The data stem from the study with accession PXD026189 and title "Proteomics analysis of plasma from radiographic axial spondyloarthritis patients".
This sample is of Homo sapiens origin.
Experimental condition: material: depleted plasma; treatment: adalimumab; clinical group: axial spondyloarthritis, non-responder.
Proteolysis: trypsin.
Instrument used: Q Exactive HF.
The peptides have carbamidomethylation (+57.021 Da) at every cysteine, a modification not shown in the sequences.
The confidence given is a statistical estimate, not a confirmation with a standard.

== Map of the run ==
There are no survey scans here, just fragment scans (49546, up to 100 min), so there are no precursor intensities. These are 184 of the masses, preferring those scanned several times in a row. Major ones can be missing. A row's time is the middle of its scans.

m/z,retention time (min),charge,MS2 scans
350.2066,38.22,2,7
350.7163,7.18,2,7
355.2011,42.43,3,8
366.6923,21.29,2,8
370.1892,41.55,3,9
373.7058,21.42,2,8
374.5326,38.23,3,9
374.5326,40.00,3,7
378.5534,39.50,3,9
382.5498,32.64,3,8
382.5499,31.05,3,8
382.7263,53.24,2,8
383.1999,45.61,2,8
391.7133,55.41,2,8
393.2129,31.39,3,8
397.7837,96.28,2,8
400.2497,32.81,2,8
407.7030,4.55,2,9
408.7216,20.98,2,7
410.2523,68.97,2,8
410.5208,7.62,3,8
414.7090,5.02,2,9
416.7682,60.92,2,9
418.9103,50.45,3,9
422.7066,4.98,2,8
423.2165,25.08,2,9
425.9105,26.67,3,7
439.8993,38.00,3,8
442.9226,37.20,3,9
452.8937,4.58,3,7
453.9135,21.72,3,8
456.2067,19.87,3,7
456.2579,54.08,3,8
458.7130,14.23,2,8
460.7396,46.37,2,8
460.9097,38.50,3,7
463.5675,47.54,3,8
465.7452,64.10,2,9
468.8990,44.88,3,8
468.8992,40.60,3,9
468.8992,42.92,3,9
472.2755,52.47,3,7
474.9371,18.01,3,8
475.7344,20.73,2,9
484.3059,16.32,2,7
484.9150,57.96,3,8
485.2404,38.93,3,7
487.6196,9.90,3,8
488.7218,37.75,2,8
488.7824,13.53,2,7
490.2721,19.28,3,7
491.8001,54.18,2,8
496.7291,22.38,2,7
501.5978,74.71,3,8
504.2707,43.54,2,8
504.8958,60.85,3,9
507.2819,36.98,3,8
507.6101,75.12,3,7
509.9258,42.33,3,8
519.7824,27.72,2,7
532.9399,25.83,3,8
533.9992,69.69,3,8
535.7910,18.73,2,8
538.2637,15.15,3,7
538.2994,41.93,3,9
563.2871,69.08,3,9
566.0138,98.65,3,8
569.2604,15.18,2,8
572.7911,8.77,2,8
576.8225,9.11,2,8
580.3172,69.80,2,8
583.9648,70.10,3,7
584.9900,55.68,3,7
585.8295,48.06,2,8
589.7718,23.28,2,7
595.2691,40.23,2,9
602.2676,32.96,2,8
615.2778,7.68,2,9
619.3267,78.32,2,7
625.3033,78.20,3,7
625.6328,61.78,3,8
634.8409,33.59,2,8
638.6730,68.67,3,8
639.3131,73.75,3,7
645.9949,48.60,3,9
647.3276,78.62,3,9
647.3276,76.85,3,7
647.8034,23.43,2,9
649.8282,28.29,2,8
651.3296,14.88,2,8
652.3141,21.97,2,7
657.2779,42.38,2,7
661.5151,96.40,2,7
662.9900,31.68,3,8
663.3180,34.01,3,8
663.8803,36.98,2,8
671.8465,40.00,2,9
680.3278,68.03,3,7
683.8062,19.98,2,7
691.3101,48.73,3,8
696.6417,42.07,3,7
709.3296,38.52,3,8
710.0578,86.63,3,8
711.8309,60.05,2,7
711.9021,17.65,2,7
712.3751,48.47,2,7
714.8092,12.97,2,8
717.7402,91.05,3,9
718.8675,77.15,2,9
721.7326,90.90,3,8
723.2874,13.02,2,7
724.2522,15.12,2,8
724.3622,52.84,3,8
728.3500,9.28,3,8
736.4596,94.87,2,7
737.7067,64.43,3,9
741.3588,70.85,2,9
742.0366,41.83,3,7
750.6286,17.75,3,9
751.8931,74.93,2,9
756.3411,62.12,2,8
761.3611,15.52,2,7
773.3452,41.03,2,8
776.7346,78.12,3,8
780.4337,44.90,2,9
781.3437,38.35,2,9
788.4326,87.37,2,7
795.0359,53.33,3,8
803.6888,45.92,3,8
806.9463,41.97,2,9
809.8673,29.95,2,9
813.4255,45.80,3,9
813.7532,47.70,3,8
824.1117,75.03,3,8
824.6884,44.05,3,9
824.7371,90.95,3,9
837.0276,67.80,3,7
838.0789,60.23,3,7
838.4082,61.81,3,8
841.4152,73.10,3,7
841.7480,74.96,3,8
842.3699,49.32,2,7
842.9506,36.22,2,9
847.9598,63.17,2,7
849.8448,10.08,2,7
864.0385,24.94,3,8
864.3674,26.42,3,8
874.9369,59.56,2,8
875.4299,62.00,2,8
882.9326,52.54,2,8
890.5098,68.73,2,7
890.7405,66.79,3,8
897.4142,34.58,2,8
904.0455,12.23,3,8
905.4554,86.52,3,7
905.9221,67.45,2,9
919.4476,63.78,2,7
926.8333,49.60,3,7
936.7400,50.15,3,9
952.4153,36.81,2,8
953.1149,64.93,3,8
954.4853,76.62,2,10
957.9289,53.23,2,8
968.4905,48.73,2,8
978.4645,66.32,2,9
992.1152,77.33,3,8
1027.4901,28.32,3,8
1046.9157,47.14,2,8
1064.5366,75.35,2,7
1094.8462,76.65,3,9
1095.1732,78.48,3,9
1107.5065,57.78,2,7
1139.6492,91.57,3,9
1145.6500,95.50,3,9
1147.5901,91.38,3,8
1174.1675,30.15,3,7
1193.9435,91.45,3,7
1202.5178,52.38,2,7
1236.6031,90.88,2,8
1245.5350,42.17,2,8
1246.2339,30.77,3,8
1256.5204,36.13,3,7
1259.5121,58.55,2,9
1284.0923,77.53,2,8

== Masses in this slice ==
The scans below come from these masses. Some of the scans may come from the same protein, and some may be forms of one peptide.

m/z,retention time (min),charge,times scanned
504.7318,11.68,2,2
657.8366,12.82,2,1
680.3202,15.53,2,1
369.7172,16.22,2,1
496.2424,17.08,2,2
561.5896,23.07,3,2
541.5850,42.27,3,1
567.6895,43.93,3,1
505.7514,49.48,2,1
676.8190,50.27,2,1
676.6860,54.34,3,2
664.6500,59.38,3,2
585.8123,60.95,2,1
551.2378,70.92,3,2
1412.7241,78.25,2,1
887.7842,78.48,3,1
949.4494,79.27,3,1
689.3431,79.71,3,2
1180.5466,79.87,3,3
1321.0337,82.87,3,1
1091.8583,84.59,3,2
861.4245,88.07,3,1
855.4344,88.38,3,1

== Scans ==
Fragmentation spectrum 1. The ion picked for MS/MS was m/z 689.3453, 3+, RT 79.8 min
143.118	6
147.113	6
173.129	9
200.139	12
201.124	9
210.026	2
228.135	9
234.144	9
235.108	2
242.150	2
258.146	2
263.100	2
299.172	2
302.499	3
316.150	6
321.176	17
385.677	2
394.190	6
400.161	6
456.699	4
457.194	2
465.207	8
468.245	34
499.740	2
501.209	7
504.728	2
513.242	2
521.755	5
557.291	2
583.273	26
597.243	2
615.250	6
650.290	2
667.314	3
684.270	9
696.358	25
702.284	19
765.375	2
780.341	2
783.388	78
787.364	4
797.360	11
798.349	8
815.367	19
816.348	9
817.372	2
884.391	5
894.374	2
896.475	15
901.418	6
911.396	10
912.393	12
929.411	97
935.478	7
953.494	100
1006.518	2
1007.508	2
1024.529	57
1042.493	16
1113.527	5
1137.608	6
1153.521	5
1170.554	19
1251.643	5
Assigned peaks:
m/z 147.113: y1
m/z 173.129: int. SL-CO
m/z 200.139: int. LN-CO
m/z 201.124: int. SL
m/z 228.135: int. LN
m/z 234.144: y2
m/z 235.108: a2
m/z 242.150: int. IAG
m/z 258.146: int. GLS
m/z 263.100: b2
m/z 299.172: int. NIA
m/z 316.150: int. SLD
m/z 321.176: y3
m/z 400.161: b3
m/z 456.699: b8-NH3^2
m/z 465.207: b8^2
m/z 468.245: y4
m/z 501.209: b4
m/z 513.242: b9-NH3^2
m/z 521.755: b9^2
m/z 583.273: y5
m/z 597.243: b5-H2O
m/z 615.250: b5
m/z 684.270: b6-H2O
m/z 696.358: y6
m/z 702.284: b6
m/z 765.375: y7-H2O
m/z 783.388: y7
m/z 797.360: b7-H2O
m/z 798.349: b7-NH3
m/z 815.367: b7
m/z 896.475: y8
m/z 901.418: a8
m/z 911.396: b8-H2O
m/z 929.411: b8
m/z 935.478: y9-H2O
m/z 953.494: y9
m/z 1006.518: y10-H2O
m/z 1007.508: y10-NH3
m/z 1024.529: y10
m/z 1042.493: b9
m/z 1113.527: b10
m/z 1137.608: y11
m/z 1153.521: b11-NH3
m/z 1170.554: b11
Match: FDHTNSLNIAGLSLDFSSK
Reliability: 99%
Alternative assignments: none in contention

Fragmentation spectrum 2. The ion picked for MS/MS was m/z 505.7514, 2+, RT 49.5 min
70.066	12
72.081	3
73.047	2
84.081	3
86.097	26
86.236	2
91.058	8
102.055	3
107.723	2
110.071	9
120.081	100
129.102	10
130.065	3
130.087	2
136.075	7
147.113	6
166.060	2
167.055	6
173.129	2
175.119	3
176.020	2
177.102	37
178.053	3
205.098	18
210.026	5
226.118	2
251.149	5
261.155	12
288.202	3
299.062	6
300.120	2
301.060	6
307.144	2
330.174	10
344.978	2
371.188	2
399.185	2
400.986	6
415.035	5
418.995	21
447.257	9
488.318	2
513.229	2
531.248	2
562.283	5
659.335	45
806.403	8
Assigned peaks:
m/z 70.066: imm(P)
m/z 72.081: imm(V)
m/z 84.081: imm(K-NH3)
m/z 120.081: imm(F)
m/z 129.102: y1-H2O
m/z 130.087: y1-NH3
m/z 147.113: y1
m/z 177.102: a2
m/z 205.098: b2
m/z 261.155: y2
m/z 300.120: int. PDS
m/z 330.174: y6^2
m/z 399.185: int. PDSV
m/z 447.257: y4
m/z 513.229: int. PDSVN
m/z 562.283: y5
m/z 659.335: y6
m/z 806.403: y7
Match: GFFPDSVNK
Reliability: 99%
Alternative assignments: none in contention

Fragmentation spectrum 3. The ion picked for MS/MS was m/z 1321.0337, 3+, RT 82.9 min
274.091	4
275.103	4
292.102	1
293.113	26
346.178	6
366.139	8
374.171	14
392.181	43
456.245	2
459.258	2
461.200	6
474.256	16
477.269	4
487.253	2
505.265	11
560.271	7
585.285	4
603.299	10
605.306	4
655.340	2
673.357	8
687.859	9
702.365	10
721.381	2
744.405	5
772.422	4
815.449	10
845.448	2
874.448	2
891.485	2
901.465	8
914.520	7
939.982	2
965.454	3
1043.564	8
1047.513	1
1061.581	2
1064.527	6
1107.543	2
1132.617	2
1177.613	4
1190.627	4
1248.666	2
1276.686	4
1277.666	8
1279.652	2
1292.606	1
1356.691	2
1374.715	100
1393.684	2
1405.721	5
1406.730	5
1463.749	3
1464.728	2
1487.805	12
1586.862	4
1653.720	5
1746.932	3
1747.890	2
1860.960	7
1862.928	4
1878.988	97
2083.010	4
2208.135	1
Assigned peaks: nothing assigned
Match: no confident match

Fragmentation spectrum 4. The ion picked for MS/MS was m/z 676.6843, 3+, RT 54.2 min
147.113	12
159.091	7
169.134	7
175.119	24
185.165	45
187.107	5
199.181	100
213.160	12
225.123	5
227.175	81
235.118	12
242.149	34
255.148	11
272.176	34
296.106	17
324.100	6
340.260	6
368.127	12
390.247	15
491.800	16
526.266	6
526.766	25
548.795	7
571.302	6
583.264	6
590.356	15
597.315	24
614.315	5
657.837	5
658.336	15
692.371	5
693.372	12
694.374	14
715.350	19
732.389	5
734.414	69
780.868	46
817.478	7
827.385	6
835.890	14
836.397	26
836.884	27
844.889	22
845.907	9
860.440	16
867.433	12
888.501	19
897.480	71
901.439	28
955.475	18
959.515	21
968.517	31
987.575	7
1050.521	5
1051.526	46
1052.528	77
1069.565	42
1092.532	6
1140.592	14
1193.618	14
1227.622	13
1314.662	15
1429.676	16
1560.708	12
Assigned peaks:
m/z 175.119: y1
m/z 187.107: int. VS
m/z 199.181: a2
m/z 227.175: b2
m/z 242.149: int. LQ
m/z 340.260: b3
m/z 390.247: y3
m/z 526.766: y10-NH3^2
m/z 590.356: y5
m/z 614.315: y12^2
m/z 657.837: y13^2
m/z 715.350: y14^2
m/z 734.414: y7
m/z 780.868: y15^2
m/z 835.890: y16-H2O^2
m/z 836.397: y16-NH3^2
m/z 844.889: y16^2
m/z 897.480: y8
m/z 901.439: y17^2
m/z 968.517: y9
m/z 1052.528: y10-NH3
m/z 1069.565: y10
m/z 1140.592: y11
m/z 1227.622: y12
m/z 1314.662: y13
m/z 1429.676: y14
m/z 1560.708: y15
Match: LLLQMDSSATAYGSTVSKR
Reliability: 99%
Alternative assignments: none in contention

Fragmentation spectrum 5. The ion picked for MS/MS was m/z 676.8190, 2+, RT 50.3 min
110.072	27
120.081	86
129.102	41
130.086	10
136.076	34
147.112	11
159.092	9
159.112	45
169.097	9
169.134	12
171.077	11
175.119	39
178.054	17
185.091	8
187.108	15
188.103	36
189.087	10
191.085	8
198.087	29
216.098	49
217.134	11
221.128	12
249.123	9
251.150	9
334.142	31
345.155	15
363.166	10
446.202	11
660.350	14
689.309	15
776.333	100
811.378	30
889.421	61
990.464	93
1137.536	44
Assigned peaks:
m/z 120.081: imm(F)
m/z 175.119: y1
m/z 188.103: a2
m/z 198.087: b2-H2O
m/z 216.098: b2
m/z 221.128: int. TF-CO
m/z 249.123: int. TF
m/z 345.155: y6^2
m/z 363.166: b3
m/z 446.202: b4-H2O
m/z 689.309: y6
m/z 776.333: y7
m/z 889.421: y8
m/z 990.464: y9
m/z 1137.536: y10
Match: NTFTLSCD[Dehydrated]GSLR
Reliability: 40%
Alternative assignments: NTFTLS[Dehydrated]CDGSLR (25%); NTFTLSCDGS[Dehydrated]LR (20%)
The fragments leave the site open.

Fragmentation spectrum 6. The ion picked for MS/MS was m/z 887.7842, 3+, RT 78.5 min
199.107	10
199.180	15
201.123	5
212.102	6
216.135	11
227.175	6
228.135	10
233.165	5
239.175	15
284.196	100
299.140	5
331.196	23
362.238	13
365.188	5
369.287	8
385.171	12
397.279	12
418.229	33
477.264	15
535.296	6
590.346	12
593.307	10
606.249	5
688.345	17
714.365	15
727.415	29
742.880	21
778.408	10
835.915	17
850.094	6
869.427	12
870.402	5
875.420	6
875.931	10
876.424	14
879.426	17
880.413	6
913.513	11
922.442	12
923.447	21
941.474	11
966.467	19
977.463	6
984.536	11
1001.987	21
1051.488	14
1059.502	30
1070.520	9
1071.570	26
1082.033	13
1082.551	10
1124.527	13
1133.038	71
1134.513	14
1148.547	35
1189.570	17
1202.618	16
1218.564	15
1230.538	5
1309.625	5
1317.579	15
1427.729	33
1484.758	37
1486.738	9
Assigned peaks:
m/z 199.180: int. LL-CO
m/z 216.135: int. SK
m/z 227.175: int. LL
m/z 284.196: b3
m/z 362.238: y3
m/z 369.287: a4
m/z 397.279: b4
m/z 477.264: y4
m/z 590.346: y5
m/z 593.307: y11-NH3^2
m/z 714.365: y13^2
m/z 727.415: y6
m/z 742.880: y14^2
m/z 835.915: y15^2
m/z 879.426: y16^2
m/z 913.513: y8
m/z 966.467: y18^2
m/z 984.536: y9
m/z 1001.987: y19^2
m/z 1059.502: y20^2
m/z 1071.570: y10
m/z 1124.527: y21-NH3^2
m/z 1133.038: y21^2
m/z 1189.570: y22^2
m/z 1202.618: y11
m/z 1427.729: y13
m/z 1484.758: y14
Match: GLLIFDASSSWGPQMSASVHLDSKK
Reliability: 99%
Alternative assignments: none in contention

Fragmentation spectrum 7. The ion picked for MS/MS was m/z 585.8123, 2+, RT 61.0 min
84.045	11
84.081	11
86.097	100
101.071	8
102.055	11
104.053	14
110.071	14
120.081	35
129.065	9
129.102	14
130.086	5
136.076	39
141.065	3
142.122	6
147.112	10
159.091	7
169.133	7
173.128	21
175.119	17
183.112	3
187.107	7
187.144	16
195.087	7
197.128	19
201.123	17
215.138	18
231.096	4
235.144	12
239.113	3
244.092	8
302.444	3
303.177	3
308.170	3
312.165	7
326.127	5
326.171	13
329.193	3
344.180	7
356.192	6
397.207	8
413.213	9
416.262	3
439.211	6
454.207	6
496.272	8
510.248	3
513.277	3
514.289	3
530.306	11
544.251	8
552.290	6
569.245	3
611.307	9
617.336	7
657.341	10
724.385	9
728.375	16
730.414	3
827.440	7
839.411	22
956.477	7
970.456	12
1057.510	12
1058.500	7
Assigned peaks:
m/z 84.045: imm(E-H2O)
m/z 86.097: imm(L/I)
m/z 102.055: imm(E)
m/z 104.053: imm(M)
m/z 110.071: imm(H)
m/z 187.144: a2
m/z 195.087: int. GH
m/z 197.128: b2-H2O
m/z 201.123: y2-H2O
m/z 215.138: b2
m/z 231.096: int. TE
m/z 308.170: int. GHL
m/z 326.127: int. MGH
m/z 326.171: b3-H2O
m/z 344.180: b3
m/z 356.192: y3
m/z 413.213: y4
m/z 439.211: int. LMGH
m/z 496.272: b5-H2O
m/z 514.289: b5
m/z 544.251: y5
m/z 657.341: y6
m/z 728.375: y7
m/z 827.440: y8
m/z 956.477: y9
Match: ITEVALMGHLS
Reliability: 99%
Alternative assignments: none in contention

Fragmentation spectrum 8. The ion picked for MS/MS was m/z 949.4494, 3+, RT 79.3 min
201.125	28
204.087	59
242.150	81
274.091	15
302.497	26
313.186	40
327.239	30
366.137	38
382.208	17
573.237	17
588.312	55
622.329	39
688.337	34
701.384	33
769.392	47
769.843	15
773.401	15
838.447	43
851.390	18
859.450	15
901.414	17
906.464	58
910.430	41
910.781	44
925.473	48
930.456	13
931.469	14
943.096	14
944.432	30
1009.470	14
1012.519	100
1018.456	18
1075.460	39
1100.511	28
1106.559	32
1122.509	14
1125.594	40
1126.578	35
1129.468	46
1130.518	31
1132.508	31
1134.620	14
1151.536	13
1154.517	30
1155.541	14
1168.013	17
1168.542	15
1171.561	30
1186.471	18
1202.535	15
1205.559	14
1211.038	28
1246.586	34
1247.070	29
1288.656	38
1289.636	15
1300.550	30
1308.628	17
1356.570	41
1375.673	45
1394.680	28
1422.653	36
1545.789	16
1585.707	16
Assigned peaks:
m/z 242.150: b3
m/z 313.186: int. AGLA
m/z 622.329: y5
m/z 769.392: y6
m/z 906.464: y7
m/z 944.432: y16^2
m/z 1075.460: y18^2
m/z 1106.559: y9
m/z 1202.535: y21-NH3^2
m/z 1211.038: y21^2
m/z 1308.628: y11
m/z 1422.653: y12
Match: IAGLASAIDM[Oxidation]STNYNSDSLHFSNVFR
Reliability: 90%
Alternative assignments: none in contention

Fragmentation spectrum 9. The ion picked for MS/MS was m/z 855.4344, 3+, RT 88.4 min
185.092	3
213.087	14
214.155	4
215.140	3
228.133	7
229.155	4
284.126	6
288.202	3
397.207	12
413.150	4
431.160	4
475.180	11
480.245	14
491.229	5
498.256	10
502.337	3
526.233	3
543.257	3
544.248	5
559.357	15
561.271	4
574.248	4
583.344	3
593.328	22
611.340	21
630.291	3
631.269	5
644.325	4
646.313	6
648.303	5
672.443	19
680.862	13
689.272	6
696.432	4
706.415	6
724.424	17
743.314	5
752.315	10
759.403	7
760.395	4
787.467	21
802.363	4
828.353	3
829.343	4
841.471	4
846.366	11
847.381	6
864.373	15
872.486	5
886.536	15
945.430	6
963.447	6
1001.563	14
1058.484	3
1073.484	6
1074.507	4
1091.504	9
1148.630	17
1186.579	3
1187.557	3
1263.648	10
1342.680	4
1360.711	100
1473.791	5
Assigned peaks:
m/z 185.092: int. PD-CO
m/z 213.087: int. PD
m/z 215.140: int. TL
m/z 228.133: int. VQ
m/z 288.202: y2
m/z 431.160: b4-NH3
m/z 475.180: int. PDFD
m/z 502.337: y4
m/z 543.257: b5-H2O
m/z 544.248: b5-NH3
m/z 559.357: y5
m/z 561.271: b5
m/z 574.248: int. PDFDV
m/z 630.291: b6-H2O
m/z 631.269: b6-NH3
m/z 648.303: b6
m/z 672.443: y6
m/z 680.862: y12^2
m/z 787.467: y7
m/z 846.366: b8-H2O
m/z 864.373: b8
m/z 886.536: y8
m/z 945.430: b9-H2O
m/z 963.447: b9
m/z 1001.563: y9
m/z 1073.484: b10-H2O
m/z 1091.504: b10
m/z 1148.630: y10
m/z 1186.579: b11-H2O
m/z 1187.557: b11-NH3
m/z 1263.648: y11
m/z 1360.711: y12
m/z 1473.791: y13
Match: QSMTLSSEVQIPDFDVDLGTILR
Reliability: 99%
Alternative assignments: none in contention

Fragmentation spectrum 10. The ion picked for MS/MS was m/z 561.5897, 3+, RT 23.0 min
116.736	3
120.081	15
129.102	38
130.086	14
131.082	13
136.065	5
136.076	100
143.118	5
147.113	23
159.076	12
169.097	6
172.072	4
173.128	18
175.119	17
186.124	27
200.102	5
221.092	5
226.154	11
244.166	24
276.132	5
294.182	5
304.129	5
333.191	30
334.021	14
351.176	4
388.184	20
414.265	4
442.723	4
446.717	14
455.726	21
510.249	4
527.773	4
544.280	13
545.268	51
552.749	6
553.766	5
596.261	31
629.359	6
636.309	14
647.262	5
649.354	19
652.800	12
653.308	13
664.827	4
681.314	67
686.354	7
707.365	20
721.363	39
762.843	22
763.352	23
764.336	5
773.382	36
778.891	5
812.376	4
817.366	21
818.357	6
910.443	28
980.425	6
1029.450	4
Assigned peaks:
m/z 131.082: a2
m/z 136.076: imm(Y)
m/z 159.076: b2
m/z 175.119: y1
m/z 304.129: b3-H2O
m/z 333.191: y3
m/z 545.268: y5
m/z 552.749: y9^2
m/z 596.261: y10^2
m/z 652.800: y11^2
m/z 681.314: y12^2
m/z 762.843: y13^2
m/z 763.352: y13^2 isotope
Match: GTYGLSCQRDPN[Deamidated]TGR
Reliability: 85%
Alternative assignments: GTYGLSCQ[Deamidated]RDPNTGR (15%)
The fragments leave the site open.

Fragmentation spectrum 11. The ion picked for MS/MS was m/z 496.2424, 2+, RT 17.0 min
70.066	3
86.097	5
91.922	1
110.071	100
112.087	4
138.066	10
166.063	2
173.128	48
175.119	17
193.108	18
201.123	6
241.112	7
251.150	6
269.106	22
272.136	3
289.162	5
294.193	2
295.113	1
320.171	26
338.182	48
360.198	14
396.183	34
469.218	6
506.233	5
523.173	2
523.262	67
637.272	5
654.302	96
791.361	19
Assigned peaks:
m/z 86.097: imm(L/I)
m/z 110.071: imm(H)
m/z 112.087: imm(R-NH3)
m/z 173.128: a2
m/z 175.119: y1
m/z 201.123: b2
m/z 241.112: int. HM-CO
m/z 251.150: int. LH
m/z 269.106: int. HM
m/z 272.136: y2-NH3
m/z 289.162: y2
m/z 320.171: b3-H2O
m/z 338.182: b3
m/z 360.198: y3
m/z 396.183: y6^2
m/z 469.218: b4
m/z 506.233: y4-NH3
m/z 523.262: y4
m/z 637.272: y5-NH3
m/z 654.302: y5
m/z 791.361: y6
Match: SLHMYANR
Reliability: 99%
Alternative assignments: none in contention

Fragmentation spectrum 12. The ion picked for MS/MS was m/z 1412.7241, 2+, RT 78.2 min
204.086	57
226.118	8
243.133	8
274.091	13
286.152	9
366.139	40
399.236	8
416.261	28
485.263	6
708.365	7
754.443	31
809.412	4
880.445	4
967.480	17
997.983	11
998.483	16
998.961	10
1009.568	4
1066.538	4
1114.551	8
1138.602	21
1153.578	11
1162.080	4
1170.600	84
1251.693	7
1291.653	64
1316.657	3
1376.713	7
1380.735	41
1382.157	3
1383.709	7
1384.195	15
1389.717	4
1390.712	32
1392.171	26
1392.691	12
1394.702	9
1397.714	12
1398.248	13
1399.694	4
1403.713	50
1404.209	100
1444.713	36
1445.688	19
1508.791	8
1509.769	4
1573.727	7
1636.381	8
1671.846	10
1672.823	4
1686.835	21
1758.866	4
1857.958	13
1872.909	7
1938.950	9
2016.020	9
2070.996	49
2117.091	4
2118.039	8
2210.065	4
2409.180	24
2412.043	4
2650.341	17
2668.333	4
Assigned peaks:
m/z 243.133: b2
m/z 286.152: y2-NH3
m/z 399.236: y3-NH3
m/z 416.261: y3
m/z 485.263: b4
m/z 708.365: y5
m/z 754.443: b6
m/z 809.412: y6
m/z 880.445: y7
m/z 967.480: y8
m/z 1009.568: b9
m/z 1066.538: y9
m/z 1138.602: b10
m/z 1153.578: y10
m/z 1162.080: y20-NH3^2
m/z 1170.600: y20^2
m/z 1251.693: b11
m/z 1291.653: y22^2
m/z 1316.657: y11
m/z 1380.735: b12
m/z 1403.713: precursor-H2O^2
m/z 1404.209: precursor-NH3^2
m/z 1444.713: y12
m/z 1508.791: b13
m/z 1573.727: y13
m/z 1671.846: b14
m/z 1686.835: y14
m/z 1758.866: b15
m/z 1857.958: b16
m/z 1872.909: y16
m/z 2016.020: b18
m/z 2070.996: y18
m/z 2117.091: b19
m/z 2210.065: y19-NH3
m/z 2409.180: b21
m/z 2650.341: b23
Match: LELELRPTGEIEQYSVSATYELQR
Reliability: 99%
Alternative assignments: none in contention

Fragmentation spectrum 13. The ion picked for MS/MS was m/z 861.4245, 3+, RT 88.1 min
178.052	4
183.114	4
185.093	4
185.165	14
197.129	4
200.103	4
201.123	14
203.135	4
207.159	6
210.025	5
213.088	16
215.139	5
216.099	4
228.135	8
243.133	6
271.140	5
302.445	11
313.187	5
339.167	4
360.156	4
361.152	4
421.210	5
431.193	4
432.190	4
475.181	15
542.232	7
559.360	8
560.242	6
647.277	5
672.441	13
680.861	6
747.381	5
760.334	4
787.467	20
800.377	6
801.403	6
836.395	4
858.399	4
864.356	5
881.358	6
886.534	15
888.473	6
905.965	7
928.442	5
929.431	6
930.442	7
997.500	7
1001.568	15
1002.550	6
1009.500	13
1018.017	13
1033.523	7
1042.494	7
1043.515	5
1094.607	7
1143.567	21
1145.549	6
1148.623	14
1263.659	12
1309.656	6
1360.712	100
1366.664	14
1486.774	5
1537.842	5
Assigned peaks:
m/z 360.156: int. PDF
m/z 475.181: int. PDFD
m/z 559.360: y5
m/z 560.242: b5-H2O
m/z 647.277: b6-H2O
m/z 672.441: y6
m/z 680.861: y12^2
m/z 787.467: y7
m/z 881.358: b8
m/z 886.534: y8
m/z 1001.568: y9
m/z 1148.623: y10
m/z 1263.659: y11
m/z 1360.712: y12
Match: Q[Deamidated]SM[Oxidation]TLSSEVQ[Deamidated]IPDFDVDLGTILR
Reliability: 45%
Alternative assignments: Q[Deamidated]SM[Oxidation]TLSSEVQIPDFDVDLGTILR as its M+1 isotope (40%)
The extra dalton could be deamidation or an isotope peak.

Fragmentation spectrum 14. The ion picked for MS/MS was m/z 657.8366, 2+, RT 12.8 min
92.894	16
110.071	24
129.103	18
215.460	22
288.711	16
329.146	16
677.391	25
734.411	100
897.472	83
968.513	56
Compared with scan 4, this peptide measures about 713.37 Da lighter. The peaks in common include that scan's y7, y8 and y9.
Assigned peaks:
m/z 329.146: b4-H2O
m/z 677.391: y6
m/z 734.411: y7
m/z 897.472: y8
m/z 968.513: y9
Match: SSATAYGSTVSKR
Reliability: 90%
Alternative assignments: none in contention

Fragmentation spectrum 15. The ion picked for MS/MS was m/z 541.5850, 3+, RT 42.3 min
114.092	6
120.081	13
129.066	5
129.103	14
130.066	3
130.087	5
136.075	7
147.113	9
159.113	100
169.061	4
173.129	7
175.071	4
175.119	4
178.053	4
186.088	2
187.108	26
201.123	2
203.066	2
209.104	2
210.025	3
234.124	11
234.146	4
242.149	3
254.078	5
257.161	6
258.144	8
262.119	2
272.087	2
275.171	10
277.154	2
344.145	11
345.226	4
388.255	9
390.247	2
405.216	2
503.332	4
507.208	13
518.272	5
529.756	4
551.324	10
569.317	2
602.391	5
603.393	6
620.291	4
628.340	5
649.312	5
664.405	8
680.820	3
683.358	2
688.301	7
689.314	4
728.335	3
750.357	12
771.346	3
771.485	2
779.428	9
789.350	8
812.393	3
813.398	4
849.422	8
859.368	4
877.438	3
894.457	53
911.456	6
Assigned peaks:
m/z 120.081: imm(F)
m/z 129.103: y1-H2O
m/z 130.087: y1-NH3
m/z 147.113: y1
m/z 234.124: a2
m/z 234.146: y2
m/z 262.119: b2
m/z 680.820: y12^2
m/z 728.335: y6
m/z 859.368: y7
Match: NFATSNKMDMTFSK as its M+1 isotope
Reliability: 70%
Alternative assignments: none in contention

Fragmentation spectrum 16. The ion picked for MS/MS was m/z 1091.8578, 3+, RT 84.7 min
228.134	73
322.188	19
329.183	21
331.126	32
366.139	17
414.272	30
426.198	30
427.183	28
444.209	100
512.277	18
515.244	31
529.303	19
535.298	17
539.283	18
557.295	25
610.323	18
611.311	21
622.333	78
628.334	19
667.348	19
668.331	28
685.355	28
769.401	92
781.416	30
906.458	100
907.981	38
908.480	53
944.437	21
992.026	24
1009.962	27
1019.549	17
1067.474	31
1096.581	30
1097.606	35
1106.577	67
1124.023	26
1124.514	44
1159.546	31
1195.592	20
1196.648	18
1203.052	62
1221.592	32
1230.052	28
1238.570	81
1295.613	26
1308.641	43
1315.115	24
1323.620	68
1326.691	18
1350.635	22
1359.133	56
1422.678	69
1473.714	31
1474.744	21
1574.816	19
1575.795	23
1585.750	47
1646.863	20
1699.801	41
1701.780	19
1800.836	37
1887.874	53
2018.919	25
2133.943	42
Against scan 8, the neutral mass is about 427.23 Da heavier. The peaks in common include that scan's y5, y6, y7, y9, y11, y12 and y16^2.
Assigned peaks:
m/z 228.134: b2
m/z 322.188: y2
m/z 329.183: b3
m/z 331.126: int. NTD
m/z 426.198: b4-H2O
m/z 427.183: b4-NH3
m/z 444.209: b4
m/z 529.303: a5
m/z 535.298: y4
m/z 539.283: b5-H2O
m/z 557.295: b5
m/z 610.323: b6-H2O
m/z 611.311: y10^2
m/z 622.333: y5
m/z 628.334: b6
m/z 667.348: b7-H2O
m/z 668.331: b7-NH3
m/z 685.355: b7
m/z 769.401: y6
m/z 781.416: b8-NH3
m/z 906.458: y7
m/z 944.437: y16^2
m/z 1009.962: y17^2
m/z 1019.549: y8
m/z 1067.474: y18^2
m/z 1106.577: y9
m/z 1124.023: y19^2
m/z 1159.546: y20^2
m/z 1203.052: y21^2
m/z 1221.592: y10
m/z 1230.052: y22-NH3^2
m/z 1238.570: y22^2
m/z 1308.641: y11
m/z 1315.115: y24-NH3^2
m/z 1323.620: y24^2
m/z 1350.635: y25-NH3^2
m/z 1359.133: y25^2
m/z 1422.678: y12
m/z 1473.714: b15
m/z 1585.750: y13
m/z 1699.801: y14
m/z 1800.836: y15
m/z 1887.874: y16
m/z 2018.919: y17
m/z 2133.943: y18
Match: LNTDIAGLASAIDMSTNYNSDSLHFSNVFR
Reliability: 99%
Alternative assignments: none in contention

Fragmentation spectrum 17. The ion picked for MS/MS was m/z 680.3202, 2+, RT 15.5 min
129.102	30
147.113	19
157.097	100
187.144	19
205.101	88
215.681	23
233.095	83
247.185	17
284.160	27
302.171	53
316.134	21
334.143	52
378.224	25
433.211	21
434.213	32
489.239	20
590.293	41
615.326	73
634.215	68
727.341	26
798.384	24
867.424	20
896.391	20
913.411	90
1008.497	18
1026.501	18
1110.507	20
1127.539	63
Assigned peaks:
m/z 129.102: y1-H2O
m/z 147.113: y1
m/z 205.101: a2
m/z 233.095: b2
m/z 316.134: b3-H2O
m/z 334.143: b3
m/z 489.239: y5
m/z 590.293: y6
m/z 727.341: y7
m/z 798.384: y8
m/z 896.391: y9-NH3
m/z 913.411: y9
m/z 1008.497: y10-H2O
m/z 1026.501: y10
m/z 1110.507: y11-NH3
m/z 1127.539: y11
Match: TMTIDAHTNGNGK
Reliability: 99%
Alternative assignments: none in contention

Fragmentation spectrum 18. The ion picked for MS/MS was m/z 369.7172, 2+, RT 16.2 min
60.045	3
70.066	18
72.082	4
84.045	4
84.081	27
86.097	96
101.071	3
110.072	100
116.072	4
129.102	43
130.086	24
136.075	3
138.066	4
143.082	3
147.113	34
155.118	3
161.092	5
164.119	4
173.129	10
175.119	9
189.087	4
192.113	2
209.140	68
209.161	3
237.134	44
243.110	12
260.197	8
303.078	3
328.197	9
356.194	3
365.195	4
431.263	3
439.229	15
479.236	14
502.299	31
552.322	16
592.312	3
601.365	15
Assigned peaks:
m/z 72.082: imm(V)
m/z 84.081: imm(K-NH3)
m/z 86.097: imm(L/I)
m/z 110.072: imm(H)
m/z 129.102: y1-H2O
m/z 130.086: y1-NH3
m/z 147.113: y1
m/z 209.140: a2
m/z 237.134: b2
m/z 243.110: int. AGN
m/z 260.197: y2
m/z 356.194: int. AGNL
m/z 365.195: b4
m/z 431.263: y4
m/z 479.236: b5
m/z 502.299: y5
m/z 592.312: b6
m/z 601.365: y6
Match: HVAGNLK
Reliability: 99%
Alternative assignments: none in contention

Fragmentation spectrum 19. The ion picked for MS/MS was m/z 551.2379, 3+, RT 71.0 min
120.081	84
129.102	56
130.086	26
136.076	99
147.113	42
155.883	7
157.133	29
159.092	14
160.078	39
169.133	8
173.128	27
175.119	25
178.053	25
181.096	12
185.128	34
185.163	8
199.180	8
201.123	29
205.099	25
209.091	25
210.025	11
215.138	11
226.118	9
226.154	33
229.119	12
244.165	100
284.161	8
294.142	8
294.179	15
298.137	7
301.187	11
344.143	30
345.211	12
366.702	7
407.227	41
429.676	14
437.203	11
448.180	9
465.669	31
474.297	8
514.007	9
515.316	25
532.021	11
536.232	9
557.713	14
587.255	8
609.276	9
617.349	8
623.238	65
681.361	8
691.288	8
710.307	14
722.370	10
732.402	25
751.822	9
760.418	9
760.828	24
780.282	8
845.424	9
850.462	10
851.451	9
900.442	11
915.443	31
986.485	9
Assigned peaks:
m/z 120.081: imm(F)
m/z 129.102: y1-H2O
m/z 130.086: y1-NH3
m/z 136.076: imm(Y)
m/z 147.113: y1
m/z 205.099: a2
m/z 226.154: y2-H2O
m/z 244.165: y2
m/z 407.227: y3
m/z 536.232: y9^2
m/z 710.307: y12^2
m/z 722.370: y6
m/z 751.822: y13-H2O^2
m/z 760.828: y13^2
Match: MTSNFPVDLSDYPK plus a calcium ion in place of two protons (+37.947 Da), site not determined
Reliability: 90%
Alternative assignments: none in contention

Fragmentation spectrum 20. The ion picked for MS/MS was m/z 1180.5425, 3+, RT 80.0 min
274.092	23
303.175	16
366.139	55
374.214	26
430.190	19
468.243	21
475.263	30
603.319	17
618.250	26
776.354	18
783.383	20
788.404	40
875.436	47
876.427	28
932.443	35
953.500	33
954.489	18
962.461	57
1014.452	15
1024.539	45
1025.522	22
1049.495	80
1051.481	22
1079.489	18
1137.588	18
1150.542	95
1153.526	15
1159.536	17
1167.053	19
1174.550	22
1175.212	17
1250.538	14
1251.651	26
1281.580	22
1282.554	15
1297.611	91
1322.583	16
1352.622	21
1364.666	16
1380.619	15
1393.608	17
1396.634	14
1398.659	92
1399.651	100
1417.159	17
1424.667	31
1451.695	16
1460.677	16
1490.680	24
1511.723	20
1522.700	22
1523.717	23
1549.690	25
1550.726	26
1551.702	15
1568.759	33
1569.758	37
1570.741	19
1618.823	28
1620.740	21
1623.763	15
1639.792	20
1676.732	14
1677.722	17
Against scan 1, this peptide measures about 1473.59 Da heavier. The peaks in common include scan 1's y4, y7, y9 and y10.
Assigned peaks:
m/z 430.190: b4
m/z 468.243: y4
m/z 783.383: y7
m/z 953.500: y9
m/z 1024.539: y10
m/z 1174.550: precursor-H2O^3
m/z 1251.651: y12
m/z 1322.583: b24^2
m/z 1352.622: y24^2
m/z 1424.667: y26^2
Match: LSNDMMGSYAEM[Oxidation]KFDHTNSLNIAGLSLDFSSK
Reliability: 80%
Alternative assignments: LSNDMM[Oxidation]GSYAEMKFDHTNSLNIAGLSLDFSSK (5%)
The fragments leave the site open.

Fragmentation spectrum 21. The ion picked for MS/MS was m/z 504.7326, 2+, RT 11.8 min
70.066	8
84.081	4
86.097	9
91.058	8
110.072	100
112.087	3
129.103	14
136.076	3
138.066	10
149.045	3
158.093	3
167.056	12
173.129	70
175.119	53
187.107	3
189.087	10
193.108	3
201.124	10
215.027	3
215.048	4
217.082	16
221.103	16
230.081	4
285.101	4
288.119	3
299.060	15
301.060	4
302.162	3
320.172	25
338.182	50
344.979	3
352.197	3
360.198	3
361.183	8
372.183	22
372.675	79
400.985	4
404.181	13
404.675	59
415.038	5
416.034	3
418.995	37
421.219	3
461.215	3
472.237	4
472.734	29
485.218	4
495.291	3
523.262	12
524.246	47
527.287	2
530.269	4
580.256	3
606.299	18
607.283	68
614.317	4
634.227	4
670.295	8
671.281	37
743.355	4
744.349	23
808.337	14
Compared with scan 11, the neutral mass is about 16.98 Da heavier. The peaks in common include scan 11's b2, b3 and y1. Moved by the same mass, divided by the ion's charge: that scan's y5 to 671.281, y6 to 808.337, y6^2 to 404.675.
Assigned peaks:
m/z 86.097: imm(L/I)
m/z 110.072: imm(H)
m/z 112.087: imm(R-NH3)
m/z 136.076: imm(Y)
m/z 158.093: y1-NH3
m/z 173.129: a2
m/z 175.119: y1
m/z 201.124: b2
m/z 285.101: int. HM[Oxidation]
m/z 320.172: b3-H2O
m/z 338.182: b3
m/z 361.183: y3
m/z 372.675: y6-CH4SO^2
m/z 404.675: y6^2
m/z 421.219: b4-CH4SO
m/z 461.215: y7^2
m/z 472.734: precursor-CH4SO^2
m/z 485.218: b4
m/z 524.246: y4
m/z 607.283: y5-CH4SO
m/z 671.281: y5
m/z 808.337: y6
Match: SLHM[Oxidation]YAN[Deamidated]R
Reliability: 98%
Alternative assignments: none in contention

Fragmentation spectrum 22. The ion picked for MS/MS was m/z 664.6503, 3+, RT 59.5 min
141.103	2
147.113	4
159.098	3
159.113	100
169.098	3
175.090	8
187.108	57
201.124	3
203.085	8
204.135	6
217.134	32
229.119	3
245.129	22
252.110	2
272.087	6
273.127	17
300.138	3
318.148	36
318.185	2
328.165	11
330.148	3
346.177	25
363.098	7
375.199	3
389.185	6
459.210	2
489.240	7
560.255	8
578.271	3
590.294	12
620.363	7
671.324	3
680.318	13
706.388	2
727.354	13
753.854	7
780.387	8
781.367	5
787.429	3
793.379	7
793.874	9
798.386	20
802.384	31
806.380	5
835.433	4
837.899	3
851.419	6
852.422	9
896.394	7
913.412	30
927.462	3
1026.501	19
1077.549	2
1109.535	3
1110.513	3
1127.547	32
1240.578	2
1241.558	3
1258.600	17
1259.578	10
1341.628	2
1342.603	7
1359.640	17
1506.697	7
Relative to scan 17, this peptide measures about 632.30 Da heavier. Shared peaks include that scan's y1, y5, y6, y7, y8, y9, y10 and y11.
Assigned peaks:
m/z 147.113: y1
m/z 159.113: a2
m/z 169.098: b2-H2O
m/z 175.090: int. MA-CO
m/z 187.108: b2
m/z 201.124: int. ID-CO
m/z 203.085: int. MA
m/z 204.135: y2
m/z 229.119: int. ID
m/z 245.129: y5^2
m/z 300.138: b3-H2O
m/z 318.148: b3
m/z 328.165: int. PFT-H2O
m/z 346.177: int. PFT
m/z 375.199: y4
m/z 389.185: b4
m/z 489.240: y5
m/z 590.294: y6
m/z 671.324: y13-H2O^2
m/z 680.318: y13^2
m/z 727.354: y7
m/z 753.854: y14^2
m/z 780.387: y8-H2O
m/z 781.367: y8-NH3
m/z 793.379: y15-H2O^2
m/z 793.874: y15-NH3^2
m/z 798.386: y8
m/z 802.384: y15^2
m/z 837.899: b16^2
m/z 896.394: y9-NH3
m/z 913.412: y9
m/z 1026.501: y10
m/z 1109.535: y11-H2O
m/z 1110.513: y11-NH3
m/z 1127.547: y11
m/z 1240.578: y12-H2O
m/z 1241.558: y12-NH3
m/z 1258.600: y12
m/z 1341.628: y13-H2O
m/z 1342.603: y13-NH3
m/z 1359.640: y13
m/z 1506.697: y14
Match: SVMAPFTMTIDAHTNGNGK
Reliability: 99%
Alternative assignments: none in contention

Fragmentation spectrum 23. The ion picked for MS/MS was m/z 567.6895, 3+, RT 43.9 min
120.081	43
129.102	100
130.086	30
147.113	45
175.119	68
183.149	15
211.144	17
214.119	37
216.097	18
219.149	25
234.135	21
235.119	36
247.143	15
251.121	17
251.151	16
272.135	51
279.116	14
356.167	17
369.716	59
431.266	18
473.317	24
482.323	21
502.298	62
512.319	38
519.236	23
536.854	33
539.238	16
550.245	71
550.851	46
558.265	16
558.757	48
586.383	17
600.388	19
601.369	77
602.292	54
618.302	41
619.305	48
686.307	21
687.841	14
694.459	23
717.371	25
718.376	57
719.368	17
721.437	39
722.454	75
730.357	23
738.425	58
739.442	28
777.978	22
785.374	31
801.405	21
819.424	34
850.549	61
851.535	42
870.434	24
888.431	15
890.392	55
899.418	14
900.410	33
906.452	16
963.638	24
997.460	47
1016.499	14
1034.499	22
Against scan 18, this peptide measures about 962.63 Da heavier. The peaks in common include scan 18's y1, y4, y5 and y6.
Assigned peaks:
m/z 129.102: y1-H2O
m/z 130.086: y1-NH3
m/z 147.113: y1
m/z 369.716: y7^2
m/z 431.266: y4
m/z 473.317: b8-H2O^2
m/z 482.323: b8^2
m/z 502.298: y5
m/z 512.319: b4
m/z 550.851: b9^2
m/z 600.388: b10^2
m/z 601.369: y6
m/z 694.459: a6
m/z 721.437: b13^2
m/z 722.454: b6
m/z 738.425: y7
m/z 777.978: b14^2
m/z 850.549: b7
m/z 963.638: b8
Match: LRLEPLKLHVAGNLK
Reliability: 99%
Alternative assignments: none in contention

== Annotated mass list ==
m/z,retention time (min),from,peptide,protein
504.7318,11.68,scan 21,SLHM[Oxidation]YAN[Deamidated]R,APOB
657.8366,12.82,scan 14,SSATAYGSTVSKR,APOB
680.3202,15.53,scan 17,TMTIDAHTNGNGK,APOB
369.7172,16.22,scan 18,HVAGNLK,APOB
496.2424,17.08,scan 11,SLHMYANR,APOB
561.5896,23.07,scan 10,GTYGLSCQRDPN[Deamidated]TGR (site uncertain),APOB
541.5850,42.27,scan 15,NFATSNKMDMTFSK as its M+1 isotope (uncertain),"APOB, if the peptide is right"
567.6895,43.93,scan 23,LRLEPLKLHVAGNLK,APOB
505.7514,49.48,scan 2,GFFPDSVNK,APOB
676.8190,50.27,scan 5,NTFTLSCD[Dehydrated]GSLR (site uncertain),APOB
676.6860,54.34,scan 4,LLLQMDSSATAYGSTVSKR,APOB
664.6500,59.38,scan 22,SVMAPFTMTIDAHTNGNGK,APOB
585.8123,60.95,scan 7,ITEVALMGHLS,APOB
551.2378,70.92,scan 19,MTSNFPVDLSDYPK with a calcium ion in place of two protons (+37.947 Da); the site is not settled,APOB
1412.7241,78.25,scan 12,LELELRPTGEIEQYSVSATYELQR,APOB
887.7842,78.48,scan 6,GLLIFDASSSWGPQMSASVHLDSKK,APOB
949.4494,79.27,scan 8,IAGLASAIDM[Oxidation]STNYNSDSLHFSNVFR,APOB
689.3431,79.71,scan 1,FDHTNSLNIAGLSLDFSSK,APOB
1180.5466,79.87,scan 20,LSNDMMGSYAEM[Oxidation]KFDHTNSLNIAGLSLDFSSK (site uncertain),APOB
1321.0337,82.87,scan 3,not assigned,-
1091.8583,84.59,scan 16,LNTDIAGLASAIDMSTNYNSDSLHFSNVFR,APOB
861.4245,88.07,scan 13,Q[Deamidated]SM[Oxidation]TLSSEVQ[Deamidated]IPDFDVDLGTILR (uncertain),APOB
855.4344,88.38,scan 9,QSMTLSSEVQIPDFDVDLGTILR,APOB

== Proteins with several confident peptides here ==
- Scans 1, 2, 4, 5, 6, 7, 8, 9, 10, 11, 12, 13, 14, 16, 17, 18, 19, 20, 21, 22 and 23: 19 peptides of Apolipoprotein B-100 (APOB, P04114). These scans cover residues 709-717, 1001-1024, 1056-1078, 1101-1111, 1146-1164, 1189-1210, 1416-1427, 1451-1475, 1499-1513, 1738-1769, 1814-1828 and 1868-1916 of its 4563 residues. Scan 15 may belong here too.